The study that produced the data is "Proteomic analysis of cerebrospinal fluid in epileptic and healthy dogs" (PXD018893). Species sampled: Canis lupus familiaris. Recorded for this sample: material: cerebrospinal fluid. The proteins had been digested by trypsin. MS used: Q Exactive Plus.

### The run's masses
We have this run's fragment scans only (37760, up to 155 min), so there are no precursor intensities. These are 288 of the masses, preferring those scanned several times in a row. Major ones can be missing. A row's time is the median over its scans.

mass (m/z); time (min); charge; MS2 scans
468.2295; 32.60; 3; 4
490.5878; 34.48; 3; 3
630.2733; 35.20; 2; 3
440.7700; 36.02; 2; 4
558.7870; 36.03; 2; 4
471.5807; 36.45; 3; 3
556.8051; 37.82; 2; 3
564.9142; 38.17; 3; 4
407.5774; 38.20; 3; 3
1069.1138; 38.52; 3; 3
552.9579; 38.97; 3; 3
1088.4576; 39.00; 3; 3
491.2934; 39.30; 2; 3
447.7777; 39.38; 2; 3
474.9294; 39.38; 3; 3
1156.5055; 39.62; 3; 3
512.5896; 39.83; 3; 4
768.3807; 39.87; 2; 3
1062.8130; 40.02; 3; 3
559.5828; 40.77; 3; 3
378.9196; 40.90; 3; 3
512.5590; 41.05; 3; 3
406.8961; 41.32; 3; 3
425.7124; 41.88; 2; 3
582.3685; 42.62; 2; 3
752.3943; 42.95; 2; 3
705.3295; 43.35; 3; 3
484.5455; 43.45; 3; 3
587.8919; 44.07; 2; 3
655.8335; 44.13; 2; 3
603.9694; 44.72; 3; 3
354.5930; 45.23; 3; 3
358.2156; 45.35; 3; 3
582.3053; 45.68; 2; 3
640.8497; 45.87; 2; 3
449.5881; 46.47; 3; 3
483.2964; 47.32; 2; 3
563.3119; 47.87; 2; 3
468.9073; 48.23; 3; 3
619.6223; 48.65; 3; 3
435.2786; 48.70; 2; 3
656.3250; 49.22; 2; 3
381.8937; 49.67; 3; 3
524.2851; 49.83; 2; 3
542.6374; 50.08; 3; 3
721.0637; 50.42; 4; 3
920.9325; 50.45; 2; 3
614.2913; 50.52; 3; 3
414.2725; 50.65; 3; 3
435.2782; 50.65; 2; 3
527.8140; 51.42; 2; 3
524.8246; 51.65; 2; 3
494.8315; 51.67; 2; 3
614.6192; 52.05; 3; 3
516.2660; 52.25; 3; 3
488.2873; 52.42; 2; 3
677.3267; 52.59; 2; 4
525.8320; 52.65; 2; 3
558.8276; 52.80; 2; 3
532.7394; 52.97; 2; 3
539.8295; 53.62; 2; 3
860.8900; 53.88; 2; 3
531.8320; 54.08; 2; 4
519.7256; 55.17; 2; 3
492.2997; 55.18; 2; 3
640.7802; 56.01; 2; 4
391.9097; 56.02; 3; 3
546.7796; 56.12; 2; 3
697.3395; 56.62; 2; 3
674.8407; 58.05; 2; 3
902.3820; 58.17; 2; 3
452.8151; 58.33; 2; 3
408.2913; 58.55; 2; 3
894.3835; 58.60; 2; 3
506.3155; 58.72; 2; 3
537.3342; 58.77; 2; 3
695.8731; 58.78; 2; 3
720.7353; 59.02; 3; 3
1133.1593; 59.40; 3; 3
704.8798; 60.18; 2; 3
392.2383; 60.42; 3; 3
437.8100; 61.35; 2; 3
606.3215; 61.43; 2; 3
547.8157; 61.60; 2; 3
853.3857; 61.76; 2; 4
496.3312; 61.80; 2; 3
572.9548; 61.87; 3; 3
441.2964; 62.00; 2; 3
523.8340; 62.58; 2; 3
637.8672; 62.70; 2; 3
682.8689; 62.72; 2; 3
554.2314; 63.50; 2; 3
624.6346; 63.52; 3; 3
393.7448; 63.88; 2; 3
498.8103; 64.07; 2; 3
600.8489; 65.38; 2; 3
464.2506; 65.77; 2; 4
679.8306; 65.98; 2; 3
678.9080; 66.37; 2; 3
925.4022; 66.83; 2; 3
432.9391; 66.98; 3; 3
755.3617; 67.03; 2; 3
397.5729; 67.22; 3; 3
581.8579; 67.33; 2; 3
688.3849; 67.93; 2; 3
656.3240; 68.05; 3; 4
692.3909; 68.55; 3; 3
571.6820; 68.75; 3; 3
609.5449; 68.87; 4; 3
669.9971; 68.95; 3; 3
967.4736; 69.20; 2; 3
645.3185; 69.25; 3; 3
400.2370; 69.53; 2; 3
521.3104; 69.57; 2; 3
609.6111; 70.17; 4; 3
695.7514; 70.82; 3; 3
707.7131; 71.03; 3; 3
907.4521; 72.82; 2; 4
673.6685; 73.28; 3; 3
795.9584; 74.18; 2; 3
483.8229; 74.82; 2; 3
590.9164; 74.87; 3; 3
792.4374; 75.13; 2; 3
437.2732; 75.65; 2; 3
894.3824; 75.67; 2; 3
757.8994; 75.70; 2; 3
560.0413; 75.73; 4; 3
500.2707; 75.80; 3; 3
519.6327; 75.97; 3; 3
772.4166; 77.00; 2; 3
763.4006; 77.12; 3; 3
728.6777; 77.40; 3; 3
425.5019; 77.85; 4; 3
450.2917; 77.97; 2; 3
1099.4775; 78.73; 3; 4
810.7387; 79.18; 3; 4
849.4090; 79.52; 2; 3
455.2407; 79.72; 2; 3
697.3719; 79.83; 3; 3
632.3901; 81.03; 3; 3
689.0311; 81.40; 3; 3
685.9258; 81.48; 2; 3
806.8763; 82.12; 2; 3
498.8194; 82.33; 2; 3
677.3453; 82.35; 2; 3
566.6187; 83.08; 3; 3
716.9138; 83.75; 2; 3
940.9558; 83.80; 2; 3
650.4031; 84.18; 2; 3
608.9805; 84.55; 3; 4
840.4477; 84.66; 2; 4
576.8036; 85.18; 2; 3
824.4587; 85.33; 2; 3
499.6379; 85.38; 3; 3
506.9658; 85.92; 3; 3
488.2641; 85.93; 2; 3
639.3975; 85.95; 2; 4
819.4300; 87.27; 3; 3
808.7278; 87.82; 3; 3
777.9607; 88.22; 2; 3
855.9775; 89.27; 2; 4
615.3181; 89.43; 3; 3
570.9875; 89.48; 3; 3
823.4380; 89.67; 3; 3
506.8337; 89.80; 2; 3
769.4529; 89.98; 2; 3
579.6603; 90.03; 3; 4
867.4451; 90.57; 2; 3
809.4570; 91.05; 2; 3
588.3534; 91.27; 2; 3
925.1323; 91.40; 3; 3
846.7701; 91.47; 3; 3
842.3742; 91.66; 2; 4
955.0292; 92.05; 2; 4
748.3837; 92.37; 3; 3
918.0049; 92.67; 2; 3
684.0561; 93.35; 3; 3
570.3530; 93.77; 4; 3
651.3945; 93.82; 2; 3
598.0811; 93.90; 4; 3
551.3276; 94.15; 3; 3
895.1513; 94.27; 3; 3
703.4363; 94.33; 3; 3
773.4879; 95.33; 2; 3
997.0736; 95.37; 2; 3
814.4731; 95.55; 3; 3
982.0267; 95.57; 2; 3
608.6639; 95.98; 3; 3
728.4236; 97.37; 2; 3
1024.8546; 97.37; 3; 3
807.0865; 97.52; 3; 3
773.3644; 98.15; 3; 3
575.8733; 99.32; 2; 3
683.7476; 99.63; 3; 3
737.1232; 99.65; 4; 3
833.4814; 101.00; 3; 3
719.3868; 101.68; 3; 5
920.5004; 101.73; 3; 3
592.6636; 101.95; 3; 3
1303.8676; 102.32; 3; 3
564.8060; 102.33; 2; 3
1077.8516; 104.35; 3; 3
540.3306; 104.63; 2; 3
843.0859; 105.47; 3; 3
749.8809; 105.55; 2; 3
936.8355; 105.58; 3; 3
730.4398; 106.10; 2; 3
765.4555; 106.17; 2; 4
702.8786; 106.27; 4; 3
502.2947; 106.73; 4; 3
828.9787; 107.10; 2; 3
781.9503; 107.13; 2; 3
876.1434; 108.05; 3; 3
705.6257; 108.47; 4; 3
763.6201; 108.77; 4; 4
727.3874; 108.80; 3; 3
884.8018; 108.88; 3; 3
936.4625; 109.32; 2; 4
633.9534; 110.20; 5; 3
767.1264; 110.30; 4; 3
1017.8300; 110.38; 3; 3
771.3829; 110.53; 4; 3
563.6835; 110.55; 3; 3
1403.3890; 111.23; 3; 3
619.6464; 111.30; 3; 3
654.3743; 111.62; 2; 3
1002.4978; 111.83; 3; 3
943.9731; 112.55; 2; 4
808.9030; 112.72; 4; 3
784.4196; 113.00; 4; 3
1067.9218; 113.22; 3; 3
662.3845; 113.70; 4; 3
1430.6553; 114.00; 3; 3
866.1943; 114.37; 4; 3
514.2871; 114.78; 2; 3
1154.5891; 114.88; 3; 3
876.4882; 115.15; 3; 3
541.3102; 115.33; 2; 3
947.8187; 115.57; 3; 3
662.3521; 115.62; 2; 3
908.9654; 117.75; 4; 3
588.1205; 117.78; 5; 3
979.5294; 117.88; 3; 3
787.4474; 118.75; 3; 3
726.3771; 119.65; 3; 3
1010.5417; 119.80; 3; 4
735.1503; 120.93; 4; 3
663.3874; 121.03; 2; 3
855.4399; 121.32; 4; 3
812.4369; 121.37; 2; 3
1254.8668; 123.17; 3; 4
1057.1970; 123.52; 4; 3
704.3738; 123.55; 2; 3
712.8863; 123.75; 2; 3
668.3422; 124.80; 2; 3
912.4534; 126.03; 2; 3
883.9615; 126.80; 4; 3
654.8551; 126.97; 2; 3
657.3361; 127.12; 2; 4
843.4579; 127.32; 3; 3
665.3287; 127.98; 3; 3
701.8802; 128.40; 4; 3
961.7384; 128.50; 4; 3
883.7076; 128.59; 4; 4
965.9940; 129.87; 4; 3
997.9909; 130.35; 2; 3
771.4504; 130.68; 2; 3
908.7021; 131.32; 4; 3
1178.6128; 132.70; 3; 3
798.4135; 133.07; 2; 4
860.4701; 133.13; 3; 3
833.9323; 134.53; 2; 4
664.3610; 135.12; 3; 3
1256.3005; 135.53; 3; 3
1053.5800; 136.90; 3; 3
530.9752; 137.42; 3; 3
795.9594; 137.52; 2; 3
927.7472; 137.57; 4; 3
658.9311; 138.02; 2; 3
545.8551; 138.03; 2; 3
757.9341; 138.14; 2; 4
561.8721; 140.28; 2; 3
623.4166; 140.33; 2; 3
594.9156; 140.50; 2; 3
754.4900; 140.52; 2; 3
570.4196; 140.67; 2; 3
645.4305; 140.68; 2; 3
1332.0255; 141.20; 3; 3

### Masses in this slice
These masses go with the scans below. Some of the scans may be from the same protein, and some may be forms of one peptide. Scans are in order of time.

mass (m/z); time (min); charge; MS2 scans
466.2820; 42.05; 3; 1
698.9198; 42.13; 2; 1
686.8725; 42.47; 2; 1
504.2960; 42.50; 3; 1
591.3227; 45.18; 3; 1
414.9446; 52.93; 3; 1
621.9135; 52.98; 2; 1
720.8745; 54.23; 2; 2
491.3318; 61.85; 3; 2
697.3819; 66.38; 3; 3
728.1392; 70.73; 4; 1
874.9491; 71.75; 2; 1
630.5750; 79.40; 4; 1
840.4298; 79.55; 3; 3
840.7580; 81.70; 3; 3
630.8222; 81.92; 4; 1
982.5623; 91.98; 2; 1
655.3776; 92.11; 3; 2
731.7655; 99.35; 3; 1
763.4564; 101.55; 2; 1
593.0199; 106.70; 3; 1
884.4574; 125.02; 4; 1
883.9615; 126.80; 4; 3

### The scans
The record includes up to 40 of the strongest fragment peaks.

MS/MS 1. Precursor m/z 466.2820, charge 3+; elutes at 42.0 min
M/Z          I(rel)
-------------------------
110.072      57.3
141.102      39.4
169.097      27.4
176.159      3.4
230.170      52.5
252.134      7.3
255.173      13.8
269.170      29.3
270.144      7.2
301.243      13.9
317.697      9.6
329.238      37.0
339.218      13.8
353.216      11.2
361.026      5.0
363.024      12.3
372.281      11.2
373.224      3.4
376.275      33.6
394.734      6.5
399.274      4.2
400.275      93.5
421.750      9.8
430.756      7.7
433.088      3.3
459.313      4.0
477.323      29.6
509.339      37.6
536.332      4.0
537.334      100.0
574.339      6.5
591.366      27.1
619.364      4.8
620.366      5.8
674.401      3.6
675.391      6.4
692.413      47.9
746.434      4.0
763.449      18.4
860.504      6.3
Best match: [TMT6plex]-VAHPATNTK[TMT6plex] - secure
From: Ig-like domain-containing protein (A0A8I3P2N6)
Interpreted peaks: b_3 537.334, b_2 400.275, H immonium 110.072, cleaved tag 230.170, y_4 692.413, internal-PA-CO 141.102, a_3 509.339, b_1 329.238, y_1 376.275, y_2 477.323, b_3 2+ 269.170, internal-PA 169.097, y_3 591.366, y_5 763.449, a_1 301.243, a_2 372.281, b_5 2+ 353.216, y_6-H2O 2+ 421.750, b_4 2+ 317.697, y_6 2+ 430.756, internal-PAT-H2O 252.134, internal-PAT 270.144, y_3-NH3 574.339, b_6-H2O 2+ 394.734, y_4-NH3 675.391, y_6 860.504, y_2-H2O 459.313, y_4-H2O 674.401, y_5-H2O 2+ 373.224

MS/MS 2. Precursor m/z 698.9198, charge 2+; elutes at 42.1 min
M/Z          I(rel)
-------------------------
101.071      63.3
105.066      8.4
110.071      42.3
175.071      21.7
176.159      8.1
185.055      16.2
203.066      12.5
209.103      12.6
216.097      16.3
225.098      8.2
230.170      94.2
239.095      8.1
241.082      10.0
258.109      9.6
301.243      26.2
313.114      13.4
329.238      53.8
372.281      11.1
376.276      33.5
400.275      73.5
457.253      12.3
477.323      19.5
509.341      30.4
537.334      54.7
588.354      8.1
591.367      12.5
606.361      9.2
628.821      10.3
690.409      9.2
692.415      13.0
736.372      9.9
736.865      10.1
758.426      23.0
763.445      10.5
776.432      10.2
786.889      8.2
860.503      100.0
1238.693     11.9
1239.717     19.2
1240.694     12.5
The same neutral mass as scan 1, at another charge and at about the same time. Recurring here: scan 1's b_2, b_3, y_1, y_2, y_3, y_4, y_5 and y_6.
Best match: [TMT6plex]-VAHPATNTK[TMT6plex] - secure
From: Ig-like domain-containing protein (A0A8I3P2N6)
Interpreted peaks: y_6 860.503, cleaved tag 230.170, b_2 400.275, b_3 537.334, b_1 329.238, H immonium 110.071, y_1 376.276, a_3 509.341, a_1 301.243, y_2 477.323, internal-TN 216.097, y_4 692.415, internal-AH 209.103, y_3 591.367, a_2 372.281, y_5 763.445, precursor-NH3 2+ 690.409

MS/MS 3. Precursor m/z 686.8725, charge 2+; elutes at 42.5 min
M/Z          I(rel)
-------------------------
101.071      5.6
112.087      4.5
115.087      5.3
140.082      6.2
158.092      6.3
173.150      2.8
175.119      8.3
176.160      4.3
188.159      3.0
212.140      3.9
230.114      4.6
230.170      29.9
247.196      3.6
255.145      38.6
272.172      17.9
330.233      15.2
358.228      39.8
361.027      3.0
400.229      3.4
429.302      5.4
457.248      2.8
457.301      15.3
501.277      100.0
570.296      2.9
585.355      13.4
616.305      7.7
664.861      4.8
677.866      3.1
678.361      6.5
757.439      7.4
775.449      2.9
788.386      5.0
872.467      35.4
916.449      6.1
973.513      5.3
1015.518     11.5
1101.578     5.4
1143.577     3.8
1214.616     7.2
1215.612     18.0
Best match: [TMT6plex]-QVQTAN[Deamidated]TQPR - secure
From: Ig-like domain-containing protein (A0A8I3P2N6)
Interpreted peaks: y_4 501.277, b_1 358.228, y_2-NH3 255.145, b_6 872.467, cleaved tag 230.170, y_2 272.172, b_2 457.301, a_1 330.233, b_3 585.355, y_9 1015.518, y_1 175.119, y_5 616.305, b_5 757.439, precursor-NH3 2+ 678.361, y_1-NH3 158.092, y_8 916.449, Q immonium 101.071, a_2 429.302, b_8 1101.578, b_7 973.513, y_7 788.386, internal-QT 230.114, R-NH3 immonium 112.087, y_3 400.229, precursor-H2O 2+ 677.866

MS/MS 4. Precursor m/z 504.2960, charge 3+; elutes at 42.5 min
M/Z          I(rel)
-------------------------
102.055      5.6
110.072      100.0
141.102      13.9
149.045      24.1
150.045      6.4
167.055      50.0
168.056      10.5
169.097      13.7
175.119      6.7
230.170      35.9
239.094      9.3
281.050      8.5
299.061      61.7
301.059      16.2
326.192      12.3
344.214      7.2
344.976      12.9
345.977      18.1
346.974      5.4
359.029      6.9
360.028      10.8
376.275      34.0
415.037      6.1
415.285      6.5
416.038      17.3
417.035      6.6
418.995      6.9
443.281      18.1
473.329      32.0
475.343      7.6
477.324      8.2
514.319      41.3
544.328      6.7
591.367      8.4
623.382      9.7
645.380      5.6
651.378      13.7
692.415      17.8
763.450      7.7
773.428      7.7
Compared with scan 2, the neutral mass is about 114.04 Da heavier. The peaks in common include that scan's y_1, y_2, y_3, y_4 and y_5. Shifted by that mass: scan 2's b_1 to 443.281 (b_2 here), b_2 to 514.319 (b_3 here), b_3 to 651.378 (b_4 here).
Best match: [TMT6plex]-NVAHPATNTK[TMT6plex] - secure
From: Ig-like domain-containing protein (A0A8I3P2N6)
Interpreted peaks: H immonium 110.072, b_3 514.319, cleaved tag 230.170, y_1 376.275, b_2 443.281, y_4 692.415, b_4 651.378, b_4 2+ 326.192, a_4 623.382, y_3 591.367, y_2 477.324, y_5 763.450, b_1 344.214, a_2 415.285

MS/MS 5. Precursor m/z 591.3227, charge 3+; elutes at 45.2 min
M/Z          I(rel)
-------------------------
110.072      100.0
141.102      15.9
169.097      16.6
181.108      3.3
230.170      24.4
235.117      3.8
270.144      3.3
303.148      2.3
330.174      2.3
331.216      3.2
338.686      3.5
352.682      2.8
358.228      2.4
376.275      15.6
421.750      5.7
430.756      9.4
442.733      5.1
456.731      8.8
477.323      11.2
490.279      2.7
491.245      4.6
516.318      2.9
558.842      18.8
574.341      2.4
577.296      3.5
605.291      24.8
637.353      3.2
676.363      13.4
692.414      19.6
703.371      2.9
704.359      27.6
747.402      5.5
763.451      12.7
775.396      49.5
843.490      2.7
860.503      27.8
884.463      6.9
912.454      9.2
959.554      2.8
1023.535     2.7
Relative to scan 4, this peptide measures about 261.08 Da heavier. Shared peaks include scan 4's y_1, y_2, y_4 and y_5. Shifted by that mass, divided by the ion's charge: scan 4's b_1 to 605.291 (b_3 here), b_2 to 704.359 (b_4 here), b_3 to 775.396 (b_5 here), b_4 to 912.454 (b_6 here), b_4 2+ to 456.731 (b_6 2+ here).
Best match: [TMT6plex]-TC[Carbamidomethyl]NVAHPATNTK[TMT6plex] - secure
From: Ig-like domain-containing protein (A0A8I3P2N6)
Interpreted peaks: H immonium 110.072, b_5 775.396, y_6 860.503, b_4 704.359, b_3 605.291, cleaved tag 230.170, y_4 692.414, internal-PA 169.097, internal-PA-CO 141.102, y_1 376.275, a_4 676.363, y_5 763.451, y_2 477.323, y_6 2+ 430.756, b_6 912.454, b_6 2+ 456.731, a_6 884.463, y_6-H2O 2+ 421.750, a_5 747.402, b_2 491.245, internal-HP 235.117, a_3 577.296, internal-PAT 270.144, b_1 331.216, y_7-H2O 2+ 490.279, y_3-NH3 574.341

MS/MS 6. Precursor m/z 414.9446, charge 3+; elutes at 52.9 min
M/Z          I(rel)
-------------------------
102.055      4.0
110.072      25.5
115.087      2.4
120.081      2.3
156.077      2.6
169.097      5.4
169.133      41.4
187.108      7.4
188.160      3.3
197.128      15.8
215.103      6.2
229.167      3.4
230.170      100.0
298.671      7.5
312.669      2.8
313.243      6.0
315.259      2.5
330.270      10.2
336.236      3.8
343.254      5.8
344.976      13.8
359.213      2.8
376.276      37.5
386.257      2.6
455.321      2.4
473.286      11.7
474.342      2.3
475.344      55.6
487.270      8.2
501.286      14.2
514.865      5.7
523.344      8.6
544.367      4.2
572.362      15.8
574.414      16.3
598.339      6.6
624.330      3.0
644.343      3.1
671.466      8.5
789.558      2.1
Best match: VDK[TMT6plex]PVVK[TMT6plex] - secure
From: Ig-like domain-containing protein (A0A8I3P2N6)
Interpreted peaks: cleaved tag 230.170, y_2 475.344, y_1 376.276, y_3 574.414, b_3 572.362, y_4 671.466, a_2 187.108, b_2 215.103, y_5 2+ 514.865, a_3 544.367, y_4 2+ 336.236

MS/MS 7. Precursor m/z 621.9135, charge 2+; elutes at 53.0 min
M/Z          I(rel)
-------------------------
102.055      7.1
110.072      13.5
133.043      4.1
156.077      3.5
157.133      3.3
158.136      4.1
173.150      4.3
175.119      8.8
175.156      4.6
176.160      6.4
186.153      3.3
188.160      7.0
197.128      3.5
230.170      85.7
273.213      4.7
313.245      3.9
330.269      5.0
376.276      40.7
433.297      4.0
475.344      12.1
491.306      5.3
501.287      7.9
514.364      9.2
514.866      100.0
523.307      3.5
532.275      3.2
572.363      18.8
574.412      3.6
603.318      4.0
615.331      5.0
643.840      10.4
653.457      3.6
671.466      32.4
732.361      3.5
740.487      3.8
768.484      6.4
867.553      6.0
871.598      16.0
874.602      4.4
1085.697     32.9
Same neutral mass as scan 6, in a different charge state and at about the same time. Recurring here: that scan's b_3, y_1, y_2, y_3, y_4 and y_5 2+.
Best match: VDK[TMT6plex]PVVK[TMT6plex] - secure
From: Ig-like domain-containing protein (A0A8I3P2N6)
Interpreted peaks: y_5 2+ 514.866, cleaved tag 230.170, y_1 376.276, y_4 671.466, b_3 572.363, y_2 475.344, b_5 768.484, b_6 867.553, a_5 740.487, y_4-H2O 653.457, y_3 574.412, internal-PV 197.128

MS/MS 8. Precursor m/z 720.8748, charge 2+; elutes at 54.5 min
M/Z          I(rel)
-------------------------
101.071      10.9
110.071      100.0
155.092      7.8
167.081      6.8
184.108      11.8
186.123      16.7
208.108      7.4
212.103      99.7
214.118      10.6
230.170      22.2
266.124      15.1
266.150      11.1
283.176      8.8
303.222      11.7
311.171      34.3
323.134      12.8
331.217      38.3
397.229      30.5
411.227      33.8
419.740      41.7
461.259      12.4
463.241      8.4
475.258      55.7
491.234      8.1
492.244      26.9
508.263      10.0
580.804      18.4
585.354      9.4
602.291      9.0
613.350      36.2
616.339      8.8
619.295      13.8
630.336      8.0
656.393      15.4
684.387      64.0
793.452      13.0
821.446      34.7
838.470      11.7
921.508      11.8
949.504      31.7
Best match: [TMT6plex]-TPGQAHQPNVY - secure
From: Ig-like domain-containing protein (A0A8I3P2N6)
Interpreted peaks: H immonium 110.071, internal-PN 212.103, b_5 684.387, b_7 2+ 475.258, b_1 331.217, b_4 613.350, b_6 821.446, internal-PNV 311.171, b_6 2+ 411.227, b_7 949.504, y_4 492.244, cleaved tag 230.170, b_9 2+ 580.804, internal-NV-CO 186.123, a_5 656.393, internal-HQ 266.124, internal-PGQAHQ 619.295, a_6 793.452, a_7 921.508, internal-PN-CO 184.108, a_1 303.222, Q immonium 101.071, internal-NV 214.118, a_4 585.354, internal-PGQAH 491.234, b_10 2+ 630.336

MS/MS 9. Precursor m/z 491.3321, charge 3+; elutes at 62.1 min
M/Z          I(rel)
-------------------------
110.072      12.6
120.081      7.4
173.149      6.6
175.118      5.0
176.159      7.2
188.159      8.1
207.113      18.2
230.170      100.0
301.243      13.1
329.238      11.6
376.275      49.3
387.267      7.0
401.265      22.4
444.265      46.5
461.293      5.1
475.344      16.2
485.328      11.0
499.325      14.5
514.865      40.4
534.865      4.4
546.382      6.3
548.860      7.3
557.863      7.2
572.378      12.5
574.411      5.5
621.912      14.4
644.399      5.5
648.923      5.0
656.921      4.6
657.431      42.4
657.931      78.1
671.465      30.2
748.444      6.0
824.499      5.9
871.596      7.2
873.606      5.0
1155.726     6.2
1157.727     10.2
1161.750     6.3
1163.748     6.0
Against scan 7, the neutral mass is about 229.16 Da heavier. The peaks in common include scan 7's y_1, y_2, y_3, y_4 and y_5 2+.
Best match: [TMT6plex]-VDK[TMT6plex]PVVK[TMT6plex] - secure
From: Ig-like domain-containing protein (A0A8I3P2N6)
Interpreted peaks: cleaved tag 230.170, y_1 376.275, b_2 444.265, y_5 2+ 514.865, y_4 671.465, b_3 2+ 401.265, y_2 475.344, b_5 2+ 499.325, a_1 301.243, y_6 2+ 572.378, b_1 329.238, precursor-H2O 3+ 485.328, b_6 2+ 548.860, y_3 574.411

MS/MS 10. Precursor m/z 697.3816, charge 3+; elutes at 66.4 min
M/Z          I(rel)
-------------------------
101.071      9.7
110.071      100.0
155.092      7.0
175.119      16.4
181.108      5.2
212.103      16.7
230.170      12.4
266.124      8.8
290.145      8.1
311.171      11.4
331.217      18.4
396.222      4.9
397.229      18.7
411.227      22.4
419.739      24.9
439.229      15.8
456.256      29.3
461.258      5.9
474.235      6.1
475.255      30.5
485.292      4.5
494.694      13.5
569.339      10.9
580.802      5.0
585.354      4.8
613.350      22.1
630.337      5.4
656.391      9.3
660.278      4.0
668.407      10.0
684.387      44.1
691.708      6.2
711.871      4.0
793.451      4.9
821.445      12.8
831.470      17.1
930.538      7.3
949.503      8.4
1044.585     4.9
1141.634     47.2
Relative to scan 8, the neutral mass is about 649.39 Da heavier. Recurring here: scan 8's b_4, b_5, b_6, b_6 2+, b_7, b_7 2+, b_9 2+ and b_10 2+. Shifted by that mass: scan 8's y_4 to 1141.634 (y_10 here).
Best match: [TMT6plex]-TPGQAHQPNVYVLPPSR - secure
From: Ig-like domain-containing protein (A0A8I3P2N6)
Interpreted peaks: H immonium 110.071, y_10 1141.634, b_5 684.387, b_7 2+ 475.255, y_4 456.256, b_6 2+ 411.227, b_4 613.350, b_1 331.217, y_7 831.470, internal-PN 212.103, y_1 175.119, y_4-NH3 439.229, b_6 821.445, cleaved tag 230.170, internal-PNV 311.171, y_5 569.339, y_6 668.407, Q immonium 101.071, a_5 656.391, internal-HQ 266.124, b_7 949.503, y_8 930.538, precursor-NH3 3+ 691.708, internal-PNVY 474.235, b_10 2+ 630.337, b_9 2+ 580.802, y_9 1044.585, a_6 793.451, a_4 585.354, b_3 485.292, b_11 2+ 711.871

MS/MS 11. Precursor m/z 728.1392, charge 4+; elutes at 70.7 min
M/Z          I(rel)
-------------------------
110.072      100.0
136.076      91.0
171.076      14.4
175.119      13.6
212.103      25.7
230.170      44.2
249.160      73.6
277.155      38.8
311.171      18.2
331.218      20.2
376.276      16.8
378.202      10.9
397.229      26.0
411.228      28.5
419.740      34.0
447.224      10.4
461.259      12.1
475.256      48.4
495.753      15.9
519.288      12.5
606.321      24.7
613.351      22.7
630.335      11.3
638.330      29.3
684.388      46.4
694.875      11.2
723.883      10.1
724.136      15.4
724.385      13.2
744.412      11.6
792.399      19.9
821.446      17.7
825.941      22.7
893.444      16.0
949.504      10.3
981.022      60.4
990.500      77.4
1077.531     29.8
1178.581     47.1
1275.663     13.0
Compared with scan 10, the neutral mass is about 819.40 Da heavier. The peaks in common include scan 10's b_1, b_4, b_5, b_6, b_6 2+, b_7, b_7 2+ and b_10 2+. Moved by the same mass: scan 10's y_4 to 1275.663 (y_9 here).
Best match: [TMT6plex]-TPGQAHQPNVYVLPPSRDEMSK[TMT6plex] - secure
From: Ig-like domain-containing protein (A0A8I3P2N6)
Interpreted peaks: H immonium 110.072, Y immonium 136.076, y_15 2+ 981.022, b_7 2+ 475.256, b_5 684.388, cleaved tag 230.170, y_9 2+ 638.330, b_6 2+ 411.228, internal-PN 212.103, b_4 613.351, y_12 2+ 825.941, b_1 331.218, internal-PNV 311.171, b_6 821.446, y_1 376.276, precursor-NH3 4+ M+1 724.136, precursor-NH3 4+ M+2 724.385, y_9 1275.663, y_11 2+ 744.412, b_10 2+ 630.335, y_10 2+ 694.875, b_7 949.504, precursor-NH3 4+ 723.883

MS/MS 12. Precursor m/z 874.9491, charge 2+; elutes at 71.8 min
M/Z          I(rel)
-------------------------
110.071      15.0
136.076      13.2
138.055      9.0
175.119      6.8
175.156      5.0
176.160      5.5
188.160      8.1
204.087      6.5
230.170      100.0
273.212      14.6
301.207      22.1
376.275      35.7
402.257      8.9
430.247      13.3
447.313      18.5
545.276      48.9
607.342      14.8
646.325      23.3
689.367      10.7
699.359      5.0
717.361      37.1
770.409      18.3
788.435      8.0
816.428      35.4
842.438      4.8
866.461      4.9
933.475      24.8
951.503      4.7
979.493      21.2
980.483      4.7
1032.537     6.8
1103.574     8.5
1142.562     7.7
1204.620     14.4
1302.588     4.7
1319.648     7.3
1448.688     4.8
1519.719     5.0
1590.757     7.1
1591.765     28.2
Best match: [TMT6plex]-AEDTAVYYC[Carbamidomethyl]AK[TMT6plex] - secure
From: Ig-like domain-containing protein (A0A8I3P2N6)
Interpreted peaks: cleaved tag 230.170, b_3 545.276, b_5 717.361, y_1 376.275, b_6 816.428, y_5 933.475, b_4 646.325, b_1 301.207, b_7 979.493, y_2 447.313, y_4 770.409, y_3 607.342, a_1 273.212, y_8 1204.620, b_2 430.247, Y immonium 136.076, a_5 689.367, a_2 402.257, y_7 1103.574, a_6 788.435, b_8 1142.562, y_9 1319.648, y_6 1032.537, y_10 1448.688, b_9 1302.588, a_7 951.503

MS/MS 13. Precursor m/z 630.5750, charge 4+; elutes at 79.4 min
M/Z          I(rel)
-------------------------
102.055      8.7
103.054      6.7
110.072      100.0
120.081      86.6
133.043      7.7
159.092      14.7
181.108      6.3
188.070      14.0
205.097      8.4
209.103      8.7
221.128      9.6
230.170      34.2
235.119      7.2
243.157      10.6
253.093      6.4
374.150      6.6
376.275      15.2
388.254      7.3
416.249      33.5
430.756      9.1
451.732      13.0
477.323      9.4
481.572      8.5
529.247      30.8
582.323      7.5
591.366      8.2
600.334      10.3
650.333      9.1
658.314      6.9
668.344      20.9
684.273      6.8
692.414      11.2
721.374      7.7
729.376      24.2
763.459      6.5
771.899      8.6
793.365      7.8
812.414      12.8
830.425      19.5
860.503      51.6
Relative to scan 5, the neutral mass is about 747.32 Da heavier. Recurring here: that scan's y_1, y_2, y_4, y_6 and y_6 2+.
Best match: [TMT6plex]-WPSETFTC[Carbamidomethyl]NVAHPATNTK[TMT6plex] - secure
From: Ig-like domain-containing protein (A0A8I3P2N6)
Interpreted peaks: H immonium 110.072, F immonium 120.081, y_6 860.503, cleaved tag 230.170, b_1 416.249, b_4 729.376, b_5 830.425, y_1 376.275, W immonium 159.092, b_5-H2O 812.414, y_4 692.414, b_3 600.334, y_2 477.323, y_6 2+ 430.756, E immonium 102.055, internal-AH 209.103, y_12 2+ 771.899, y_3 591.366, C(cam) immonium 133.043, y_11 2+ 721.374, b_3-H2O 582.323, a_1 388.254, internal-HP 235.119, internal-C[Carbamidomethyl]NV 374.150, internal-AH-CO 181.108

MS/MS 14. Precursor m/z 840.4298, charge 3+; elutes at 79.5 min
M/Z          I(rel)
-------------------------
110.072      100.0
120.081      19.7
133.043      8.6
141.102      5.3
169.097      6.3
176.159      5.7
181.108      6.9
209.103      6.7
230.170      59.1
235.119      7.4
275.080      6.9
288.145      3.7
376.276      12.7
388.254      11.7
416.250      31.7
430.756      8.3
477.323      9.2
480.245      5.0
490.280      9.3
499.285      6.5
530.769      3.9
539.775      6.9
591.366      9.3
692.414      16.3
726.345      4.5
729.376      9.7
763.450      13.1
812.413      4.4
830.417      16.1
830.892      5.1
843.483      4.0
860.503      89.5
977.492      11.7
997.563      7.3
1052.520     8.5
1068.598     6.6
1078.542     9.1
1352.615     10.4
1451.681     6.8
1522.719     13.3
The same neutral mass as scan 13, at another charge and at about the same time. The peaks in common include scan 13's b_4, b_5, y_1, y_2, y_3, y_4, y_6 and y_6 2+.
Best match: [TMT6plex]-WPSETFTC[Carbamidomethyl]NVAHPATNTK[TMT6plex] - secure
From: Ig-like domain-containing protein (A0A8I3P2N6)
Interpreted peaks: H immonium 110.072, y_6 860.503, cleaved tag 230.170, b_1 416.250, F immonium 120.081, y_4 692.414, b_5 830.417, b_11 1522.719, y_5 763.450, y_1 376.276, a_1 388.254, b_6 977.492, b_9 1352.615, b_4 729.376, y_7-H2O 2+ 490.280, y_3 591.366, y_2 477.323, b_7 1078.542, C(cam) immonium 133.043, y_17 2+ 1052.520, y_6 2+ 430.756, internal-HP 235.119, y_7 997.563, internal-AH-CO 181.108, internal-C[Carbamidomethyl]N 275.080, b_10 1451.681, internal-AH 209.103, y_8 1068.598, y_7 2+ 499.285, internal-PA 169.097, internal-PA-CO 141.102, b_5-H2O 812.413, y_6-NH3 843.483

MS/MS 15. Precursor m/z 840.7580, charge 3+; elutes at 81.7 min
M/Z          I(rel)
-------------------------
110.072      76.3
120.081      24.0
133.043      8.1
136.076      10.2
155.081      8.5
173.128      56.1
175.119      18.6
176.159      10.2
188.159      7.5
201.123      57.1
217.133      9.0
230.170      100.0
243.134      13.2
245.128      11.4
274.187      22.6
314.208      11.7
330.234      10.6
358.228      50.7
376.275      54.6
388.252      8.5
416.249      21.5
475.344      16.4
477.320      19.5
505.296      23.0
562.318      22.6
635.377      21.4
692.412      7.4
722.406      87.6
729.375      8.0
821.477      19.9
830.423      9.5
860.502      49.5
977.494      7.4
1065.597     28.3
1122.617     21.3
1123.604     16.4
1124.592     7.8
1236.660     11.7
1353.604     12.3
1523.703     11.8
Relative to scan 13, the neutral mass is about 0.98 Da heavier. The peaks in common include that scan's b_1, b_4, b_5, y_1, y_2, y_4 and y_6.
Best match: [TMT6plex]-WPSETFTC[Carbamidomethyl]N[Deamidated]VAHPATNTK[TMT6plex] - secure
From: Ig-like domain-containing protein (A0A8I3P2N6)
Interpreted peaks: cleaved tag 230.170, H immonium 110.072, y_1 376.275, y_6 860.502, F immonium 120.081, b_1 416.249, y_2 477.320, b_9 1353.604, b_11 1523.703, b_5 830.423, a_1 388.252, C(cam) immonium 133.043, b_4 729.375, b_6 977.494, y_4 692.412

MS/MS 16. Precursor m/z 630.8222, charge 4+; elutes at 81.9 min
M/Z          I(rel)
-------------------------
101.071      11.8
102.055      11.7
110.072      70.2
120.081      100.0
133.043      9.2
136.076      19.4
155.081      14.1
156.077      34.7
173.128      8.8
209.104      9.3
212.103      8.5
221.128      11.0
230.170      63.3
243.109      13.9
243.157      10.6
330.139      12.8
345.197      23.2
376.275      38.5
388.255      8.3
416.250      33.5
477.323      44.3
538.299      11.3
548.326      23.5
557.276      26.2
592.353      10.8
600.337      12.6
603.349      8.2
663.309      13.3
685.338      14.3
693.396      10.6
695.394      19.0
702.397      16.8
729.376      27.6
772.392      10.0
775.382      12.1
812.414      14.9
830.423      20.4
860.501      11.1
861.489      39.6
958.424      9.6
Same neutral mass as scan 15, in a different charge state and at about the same time. A modification may sit on another residue here, which would move the fragments between the two sites. Recurring here: that scan's b_1, b_4, b_5, y_1 and y_2.
Best match: [TMT6plex]-WPSETFTC[Carbamidomethyl]NVAHPATN[Deamidated]TK[TMT6plex] - secure
From: Ig-like domain-containing protein (A0A8I3P2N6)
Interpreted peaks: F immonium 120.081, H immonium 110.072, cleaved tag 230.170, y_2 477.323, y_6 861.489, y_1 376.275, b_1 416.250, b_4 729.376, b_5 830.423, b_5-H2O 812.414, b_3 600.337, E immonium 102.055, y_3 592.353, y_4 693.396, y_12 2+ 772.392, internal-AH 209.104, C(cam) immonium 133.043, a_1 388.255

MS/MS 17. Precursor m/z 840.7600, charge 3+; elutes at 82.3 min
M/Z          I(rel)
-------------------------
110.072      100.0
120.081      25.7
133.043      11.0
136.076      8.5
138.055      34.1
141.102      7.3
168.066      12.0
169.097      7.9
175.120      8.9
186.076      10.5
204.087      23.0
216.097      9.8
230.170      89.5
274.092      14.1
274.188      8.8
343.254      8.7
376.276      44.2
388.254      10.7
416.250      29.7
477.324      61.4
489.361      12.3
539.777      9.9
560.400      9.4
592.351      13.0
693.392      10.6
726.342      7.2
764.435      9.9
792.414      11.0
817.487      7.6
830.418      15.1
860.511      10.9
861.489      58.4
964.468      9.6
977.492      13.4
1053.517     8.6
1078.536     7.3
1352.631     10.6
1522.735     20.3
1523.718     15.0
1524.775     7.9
Same neutral mass as scan 16, in a different charge state and at about the same time. Shared peaks include that scan's b_1, b_5, y_1, y_2, y_3, y_4 and y_6.
Best match: [TMT6plex]-WPSETFTC[Carbamidomethyl]NVAHPATN[Deamidated]TK[TMT6plex] - secure
From: Ig-like domain-containing protein (A0A8I3P2N6)
Interpreted peaks: H immonium 110.072, cleaved tag 230.170, y_2 477.324, y_6 861.489, y_1 376.276, b_1 416.250, F immonium 120.081, b_5 830.418, b_6 977.492, y_3 592.351, C(cam) immonium 133.043, a_1 388.254, y_4 693.392, y_5 764.435, internal-PA 169.097, internal-PA-CO 141.102, b_7 1078.536

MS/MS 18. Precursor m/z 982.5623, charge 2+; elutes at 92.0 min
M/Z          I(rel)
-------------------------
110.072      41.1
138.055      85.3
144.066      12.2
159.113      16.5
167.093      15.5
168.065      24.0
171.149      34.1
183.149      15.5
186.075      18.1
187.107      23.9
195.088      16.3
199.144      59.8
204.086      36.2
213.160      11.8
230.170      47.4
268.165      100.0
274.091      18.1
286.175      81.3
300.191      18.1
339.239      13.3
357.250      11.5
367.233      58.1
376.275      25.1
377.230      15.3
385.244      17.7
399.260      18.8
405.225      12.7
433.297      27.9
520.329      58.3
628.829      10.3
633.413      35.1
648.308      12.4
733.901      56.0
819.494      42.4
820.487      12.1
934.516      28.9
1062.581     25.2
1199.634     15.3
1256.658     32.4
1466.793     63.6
Best match: VVSVLPIGHQDWLSGK[TMT6plex] - secure
From: Ig-like domain-containing protein (A0A8I3P2N6)
Interpreted peaks: b_3-H2O 268.165, b_3 286.175, y_11 1466.793, b_2 199.144, y_3 520.329, b_4-H2O 367.233, y_11 2+ 733.901, cleaved tag 230.170, y_5 819.494, H immonium 110.072, y_4 633.413, a_2 171.149, y_9 1256.658, y_6 934.516, y_2 433.297, y_7 1062.581, y_1 376.275, internal-VS 187.107, internal-VSVL 399.260, internal-SVL 300.191, b_4 385.244, internal-VS-CO 159.113, internal-GH 195.088, internal-GH-CO 167.093, y_8 1199.634, internal-PIGH 405.225, internal-PIGHQD 648.308, internal-VL 213.160, a_4 357.250, y_9 2+ 628.829

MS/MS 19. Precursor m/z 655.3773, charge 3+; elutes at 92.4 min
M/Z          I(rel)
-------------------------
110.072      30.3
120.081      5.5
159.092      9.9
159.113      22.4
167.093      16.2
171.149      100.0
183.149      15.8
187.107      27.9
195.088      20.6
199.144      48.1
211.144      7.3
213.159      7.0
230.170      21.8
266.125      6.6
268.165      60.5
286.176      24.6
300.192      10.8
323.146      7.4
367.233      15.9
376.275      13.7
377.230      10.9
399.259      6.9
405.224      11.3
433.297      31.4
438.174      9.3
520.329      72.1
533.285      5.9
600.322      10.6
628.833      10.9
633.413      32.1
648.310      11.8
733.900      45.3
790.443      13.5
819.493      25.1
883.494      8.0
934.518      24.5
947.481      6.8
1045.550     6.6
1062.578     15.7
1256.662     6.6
Same neutral mass as scan 18, at another charge and at about the same time. The peaks in common include that scan's y_3, y_4, y_5, y_6, y_7, y_9, y_9 2+ and y_11 2+.
Best match: VVSVLPIGHQDWLSGK[TMT6plex] - secure
From: Ig-like domain-containing protein (A0A8I3P2N6)
Interpreted peaks: a_2 171.149, y_3 520.329, b_3-H2O 268.165, b_2 199.144, y_11 2+ 733.900, y_4 633.413, y_2 433.297, H immonium 110.072, internal-VS 187.107, y_5 819.493, b_3 286.176, y_6 934.518, internal-VS-CO 159.113, cleaved tag 230.170, internal-GH 195.088, internal-GH-CO 167.093, b_4-H2O 367.233, internal-LP-CO 183.149, y_7 1062.578, y_1 376.275, y_12 2+ 790.443, internal-PIGHQD 648.310, internal-PIGH 405.224, y_9 2+ 628.833, internal-SVL 300.192, y_8 2+ 600.322, W immonium 159.092, internal-GHQD 438.174, y_14 2+ 883.494, internal-GHQ 323.146, internal-LP 211.144, internal-VL 213.159, internal-VSVL 399.259, internal-HQ 266.125, y_7-NH3 1045.550, y_9 1256.662, internal-PIGHQ 533.285

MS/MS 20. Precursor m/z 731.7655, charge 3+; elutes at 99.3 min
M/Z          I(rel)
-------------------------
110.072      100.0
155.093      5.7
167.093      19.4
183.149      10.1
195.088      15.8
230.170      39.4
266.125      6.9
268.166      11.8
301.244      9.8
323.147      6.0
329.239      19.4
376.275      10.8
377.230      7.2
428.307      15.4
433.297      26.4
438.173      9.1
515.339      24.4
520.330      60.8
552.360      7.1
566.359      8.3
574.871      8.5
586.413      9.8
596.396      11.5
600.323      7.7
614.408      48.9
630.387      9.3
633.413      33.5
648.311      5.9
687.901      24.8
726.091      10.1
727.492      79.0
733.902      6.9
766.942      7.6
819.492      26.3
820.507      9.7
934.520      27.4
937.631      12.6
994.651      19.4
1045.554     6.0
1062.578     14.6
Against scan 19, the neutral mass is about 229.16 Da heavier. Recurring here: that scan's y_2, y_3, y_4, y_5, y_6, y_7, y_8 2+ and y_11 2+. Moved by the same mass: that scan's b_2 to 428.307, b_3 to 515.339.
Best match: [TMT6plex]-VVSVLPIGHQDWLSGK[TMT6plex] - secure
From: Ig-like domain-containing protein (A0A8I3P2N6)
Interpreted peaks: H immonium 110.072, b_5 727.492, y_3 520.330, b_4 614.408, cleaved tag 230.170, y_4 633.413, y_6 934.520, y_2 433.297, y_5 819.492, b_11 2+ 687.901, b_3 515.339, b_1 329.239, internal-GH-CO 167.093, b_8 994.651, internal-GH 195.088, b_2 428.307, y_7 1062.578, b_7 937.631, internal-PIG 268.166, b_4-H2O 596.396, y_1 376.275, precursor-NH3 3+ 726.091, a_1 301.244, a_4 586.413, b_10 2+ 630.387, internal-GHQD 438.173, b_9 2+ 566.359, y_8 2+ 600.323, y_11 2+ 733.902, internal-HQ 266.125, internal-GHQ 323.147, y_7-NH3 1045.554, internal-PIGHQD 648.311

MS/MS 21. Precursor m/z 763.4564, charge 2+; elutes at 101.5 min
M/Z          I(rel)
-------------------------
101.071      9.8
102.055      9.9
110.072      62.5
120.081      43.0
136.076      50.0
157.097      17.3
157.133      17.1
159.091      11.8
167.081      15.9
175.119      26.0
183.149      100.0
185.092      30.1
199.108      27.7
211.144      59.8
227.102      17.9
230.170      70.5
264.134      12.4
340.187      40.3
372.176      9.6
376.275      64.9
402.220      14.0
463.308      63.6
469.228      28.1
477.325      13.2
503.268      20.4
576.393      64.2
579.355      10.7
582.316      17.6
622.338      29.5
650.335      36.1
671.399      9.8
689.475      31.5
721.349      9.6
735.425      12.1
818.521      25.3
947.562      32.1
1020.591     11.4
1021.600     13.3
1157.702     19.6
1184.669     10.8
Best match: ALPSPIEEIISK[TMT6plex] - secure
From: Ig-like domain-containing protein (A0A8I3P2N6)
Interpreted peaks: cleaved tag 230.170, y_1 376.275, y_3 576.393, y_2 463.308, internal-PIE 340.187, y_6 947.562, y_4 689.475, internal-PIEE 469.228, y_5 818.521, y_8 1157.702, internal-PIEEI 582.316, a_2 157.133, b_6 579.355, E immonium 102.055, y_10 2+ 671.399, internal-IEE 372.176

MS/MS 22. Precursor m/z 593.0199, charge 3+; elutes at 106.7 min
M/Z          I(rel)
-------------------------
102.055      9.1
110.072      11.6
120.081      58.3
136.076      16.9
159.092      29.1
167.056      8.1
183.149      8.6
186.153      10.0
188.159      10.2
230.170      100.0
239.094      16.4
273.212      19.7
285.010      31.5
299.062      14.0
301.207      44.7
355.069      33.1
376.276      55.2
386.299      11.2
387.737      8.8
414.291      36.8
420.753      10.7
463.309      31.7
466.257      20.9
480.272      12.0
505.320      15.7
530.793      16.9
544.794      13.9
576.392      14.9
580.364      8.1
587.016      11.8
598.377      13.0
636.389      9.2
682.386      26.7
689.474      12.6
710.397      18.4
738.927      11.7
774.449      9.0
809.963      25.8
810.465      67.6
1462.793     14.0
Relative to scan 21, the neutral mass is about 251.14 Da heavier. Shared peaks include scan 21's y_1, y_2, y_3 and y_4.
Best match: [TMT6plex]-ALPSPIEEIISK[TMT6plex] and a sodium ion in place of a proton (+21.982 Da), position not fixed by the fragments - probable
From: Ig-like domain-containing protein (A0A8I3P2N6)
Interpreted peaks: cleaved tag 230.170, y_1 376.276, b_1 301.207, b_2 414.291, y_2 463.309, y_10 2+ 682.386, a_1 273.212, y_3 576.392, b_4 598.377, y_4 689.474, precursor-H2O 3+ 587.016, y_11 2+ 738.927, a_2 386.299, y_5 2+ 420.753, E immonium 102.055, b_4-H2O 580.364

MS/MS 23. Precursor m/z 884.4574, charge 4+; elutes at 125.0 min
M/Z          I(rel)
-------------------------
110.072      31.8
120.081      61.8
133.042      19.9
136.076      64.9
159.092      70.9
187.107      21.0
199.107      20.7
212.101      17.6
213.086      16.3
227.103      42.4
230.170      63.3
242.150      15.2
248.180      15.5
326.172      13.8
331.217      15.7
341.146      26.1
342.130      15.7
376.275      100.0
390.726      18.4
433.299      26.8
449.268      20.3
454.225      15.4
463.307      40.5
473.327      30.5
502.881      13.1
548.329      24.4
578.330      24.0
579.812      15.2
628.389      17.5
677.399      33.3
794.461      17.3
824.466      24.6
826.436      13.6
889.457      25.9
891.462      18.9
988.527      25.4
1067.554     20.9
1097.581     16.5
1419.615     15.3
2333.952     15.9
Best match: [TMT6plex]-TPTVTC[Carbamidomethyl]VVVDLDPEN[Deamidated]PEVQISWFVDSK[TMT6plex] at M+1 - favoured; [TMT6plex]-TPTVTC[Carbamidomethyl]VVVDLDPENPEVQ[Deamidated]ISWFVDSK[TMT6plex] at M+1 - outside chance
From: Ig-like domain-containing protein (A0A8I3P2N6)
Interpreted peaks (first sequence): y_1 376.275, W immonium 159.092, cleaved tag 230.170, F immonium 120.081, internal-PE 227.103, y_2 463.307, y_4 677.399, b_6 889.457, b_7 988.527, y_5 824.466, y_3 578.330, internal-PT 199.107, C(cam) immonium 133.042, b_4 628.389, y_7 1097.581, internal-DP 213.086, b_1 331.217, internal-DPE 342.130, internal-PEVQ 454.225, internal-QI 242.150, internal-LDP 326.172

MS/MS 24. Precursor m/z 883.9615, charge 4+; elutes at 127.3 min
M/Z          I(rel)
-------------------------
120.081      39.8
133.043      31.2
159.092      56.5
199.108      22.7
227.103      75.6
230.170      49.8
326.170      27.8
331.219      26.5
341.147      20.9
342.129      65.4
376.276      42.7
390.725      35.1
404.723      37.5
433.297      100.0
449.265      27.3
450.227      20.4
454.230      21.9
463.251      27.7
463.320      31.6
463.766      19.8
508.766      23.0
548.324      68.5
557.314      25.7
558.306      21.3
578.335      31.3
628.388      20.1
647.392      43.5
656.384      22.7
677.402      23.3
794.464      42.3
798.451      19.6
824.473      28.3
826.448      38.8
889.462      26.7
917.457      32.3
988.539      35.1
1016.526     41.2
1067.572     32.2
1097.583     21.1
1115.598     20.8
Best match: [TMT6plex]-TPEVTC[Carbamidomethyl]VVVDLDPEDPEVQISWFVDGK[TMT6plex] at M+1 - probable
From: Ig-like domain-containing protein (A0A8I3NT93)
Interpreted peaks: y_2 433.297, internal-PE 227.103, y_3 548.324, internal-DPE 342.129, W immonium 159.092, cleaved tag 230.170, y_4 647.392, y_1 376.276, y_5 794.464, b_7 1016.526, F immonium 120.081, a_7 988.539, b_6 917.457, y_7 1067.572, C(cam) immonium 133.043, internal-PEV 326.170, a_6 889.462, b_1 331.219, b_3 557.314, internal-PE-CO 199.108, b_4 656.384, internal-PEVQ 454.230, b_8-H2O 1097.583, b_8 1115.598, a_4 628.388

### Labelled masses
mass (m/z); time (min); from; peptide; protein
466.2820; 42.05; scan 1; [TMT6plex]-VAHPATNTK[TMT6plex]; Ig-like domain-containing protein (A0A8I3P2N6)
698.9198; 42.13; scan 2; [TMT6plex]-VAHPATNTK[TMT6plex]; Ig-like domain-containing protein (A0A8I3P2N6)
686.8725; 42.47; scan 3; [TMT6plex]-QVQTAN[Deamidated]TQPR; Ig-like domain-containing protein (A0A8I3P2N6)
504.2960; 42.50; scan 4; [TMT6plex]-NVAHPATNTK[TMT6plex]; Ig-like domain-containing protein (A0A8I3P2N6)
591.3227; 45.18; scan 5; [TMT6plex]-TC[Carbamidomethyl]NVAHPATNTK[TMT6plex]; Ig-like domain-containing protein (A0A8I3P2N6)
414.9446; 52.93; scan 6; VDK[TMT6plex]PVVK[TMT6plex]; Ig-like domain-containing protein (A0A8I3P2N6)
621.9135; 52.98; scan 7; VDK[TMT6plex]PVVK[TMT6plex]; Ig-like domain-containing protein (A0A8I3P2N6)
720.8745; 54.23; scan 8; [TMT6plex]-TPGQAHQPNVY; Ig-like domain-containing protein (A0A8I3P2N6)
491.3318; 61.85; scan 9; [TMT6plex]-VDK[TMT6plex]PVVK[TMT6plex]; Ig-like domain-containing protein (A0A8I3P2N6)
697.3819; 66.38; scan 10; [TMT6plex]-TPGQAHQPNVYVLPPSR; Ig-like domain-containing protein (A0A8I3P2N6)
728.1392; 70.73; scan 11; [TMT6plex]-TPGQAHQPNVYVLPPSRDEMSK[TMT6plex]; Ig-like domain-containing protein (A0A8I3P2N6)
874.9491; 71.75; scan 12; [TMT6plex]-AEDTAVYYC[Carbamidomethyl]AK[TMT6plex]; Ig-like domain-containing protein (A0A8I3P2N6)
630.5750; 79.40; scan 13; [TMT6plex]-WPSETFTC[Carbamidomethyl]NVAHPATNTK[TMT6plex]; Ig-like domain-containing protein (A0A8I3P2N6)
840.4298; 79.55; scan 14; [TMT6plex]-WPSETFTC[Carbamidomethyl]NVAHPATNTK[TMT6plex]; Ig-like domain-containing protein (A0A8I3P2N6)
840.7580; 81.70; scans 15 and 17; [TMT6plex]-WPSETFTC[Carbamidomethyl]NVAHPATN[Deamidated]TK[TMT6plex]; Ig-like domain-containing protein (A0A8I3P2N6)
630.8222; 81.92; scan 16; [TMT6plex]-WPSETFTC[Carbamidomethyl]NVAHPATN[Deamidated]TK[TMT6plex]; Ig-like domain-containing protein (A0A8I3P2N6)
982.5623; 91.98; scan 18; VVSVLPIGHQDWLSGK[TMT6plex]; Ig-like domain-containing protein (A0A8I3P2N6)
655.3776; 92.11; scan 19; VVSVLPIGHQDWLSGK[TMT6plex]; Ig-like domain-containing protein (A0A8I3P2N6)
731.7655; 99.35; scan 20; [TMT6plex]-VVSVLPIGHQDWLSGK[TMT6plex]; Ig-like domain-containing protein (A0A8I3P2N6)
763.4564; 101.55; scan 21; ALPSPIEEIISK[TMT6plex]; Ig-like domain-containing protein (A0A8I3P2N6)
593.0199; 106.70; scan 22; [TMT6plex]-ALPSPIEEIISK[TMT6plex] with a sodium ion in place of a proton (+21.982 Da) (unlocalised); Ig-like domain-containing protein (A0A8I3P2N6)
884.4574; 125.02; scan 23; [TMT6plex]-TPTVTC[Carbamidomethyl]VVVDLDPEN[Deamidated]PEVQISWFVDSK[TMT6plex] at M+1 (uncertain); Ig-like domain-containing protein (A0A8I3P2N6)
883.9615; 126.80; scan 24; [TMT6plex]-TPEVTC[Carbamidomethyl]VVVDLDPEDPEVQISWFVDGK[TMT6plex] at M+1; Ig-like domain-containing protein (A0A8I3NT93)

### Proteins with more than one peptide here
- Scans 1, 2, 3, 4, 5, 6, 7, 8, 9, 10, 11, 12, 13, 14, 15, 16, 17, 18, 19, 20, 21, 22 and 23: 13 peptides of Ig-like domain-containing protein (A0A8I3P2N6). These scans cover residues 107-117, 215-239, 279-315, 325-340 and 350-383 of its 472 residues.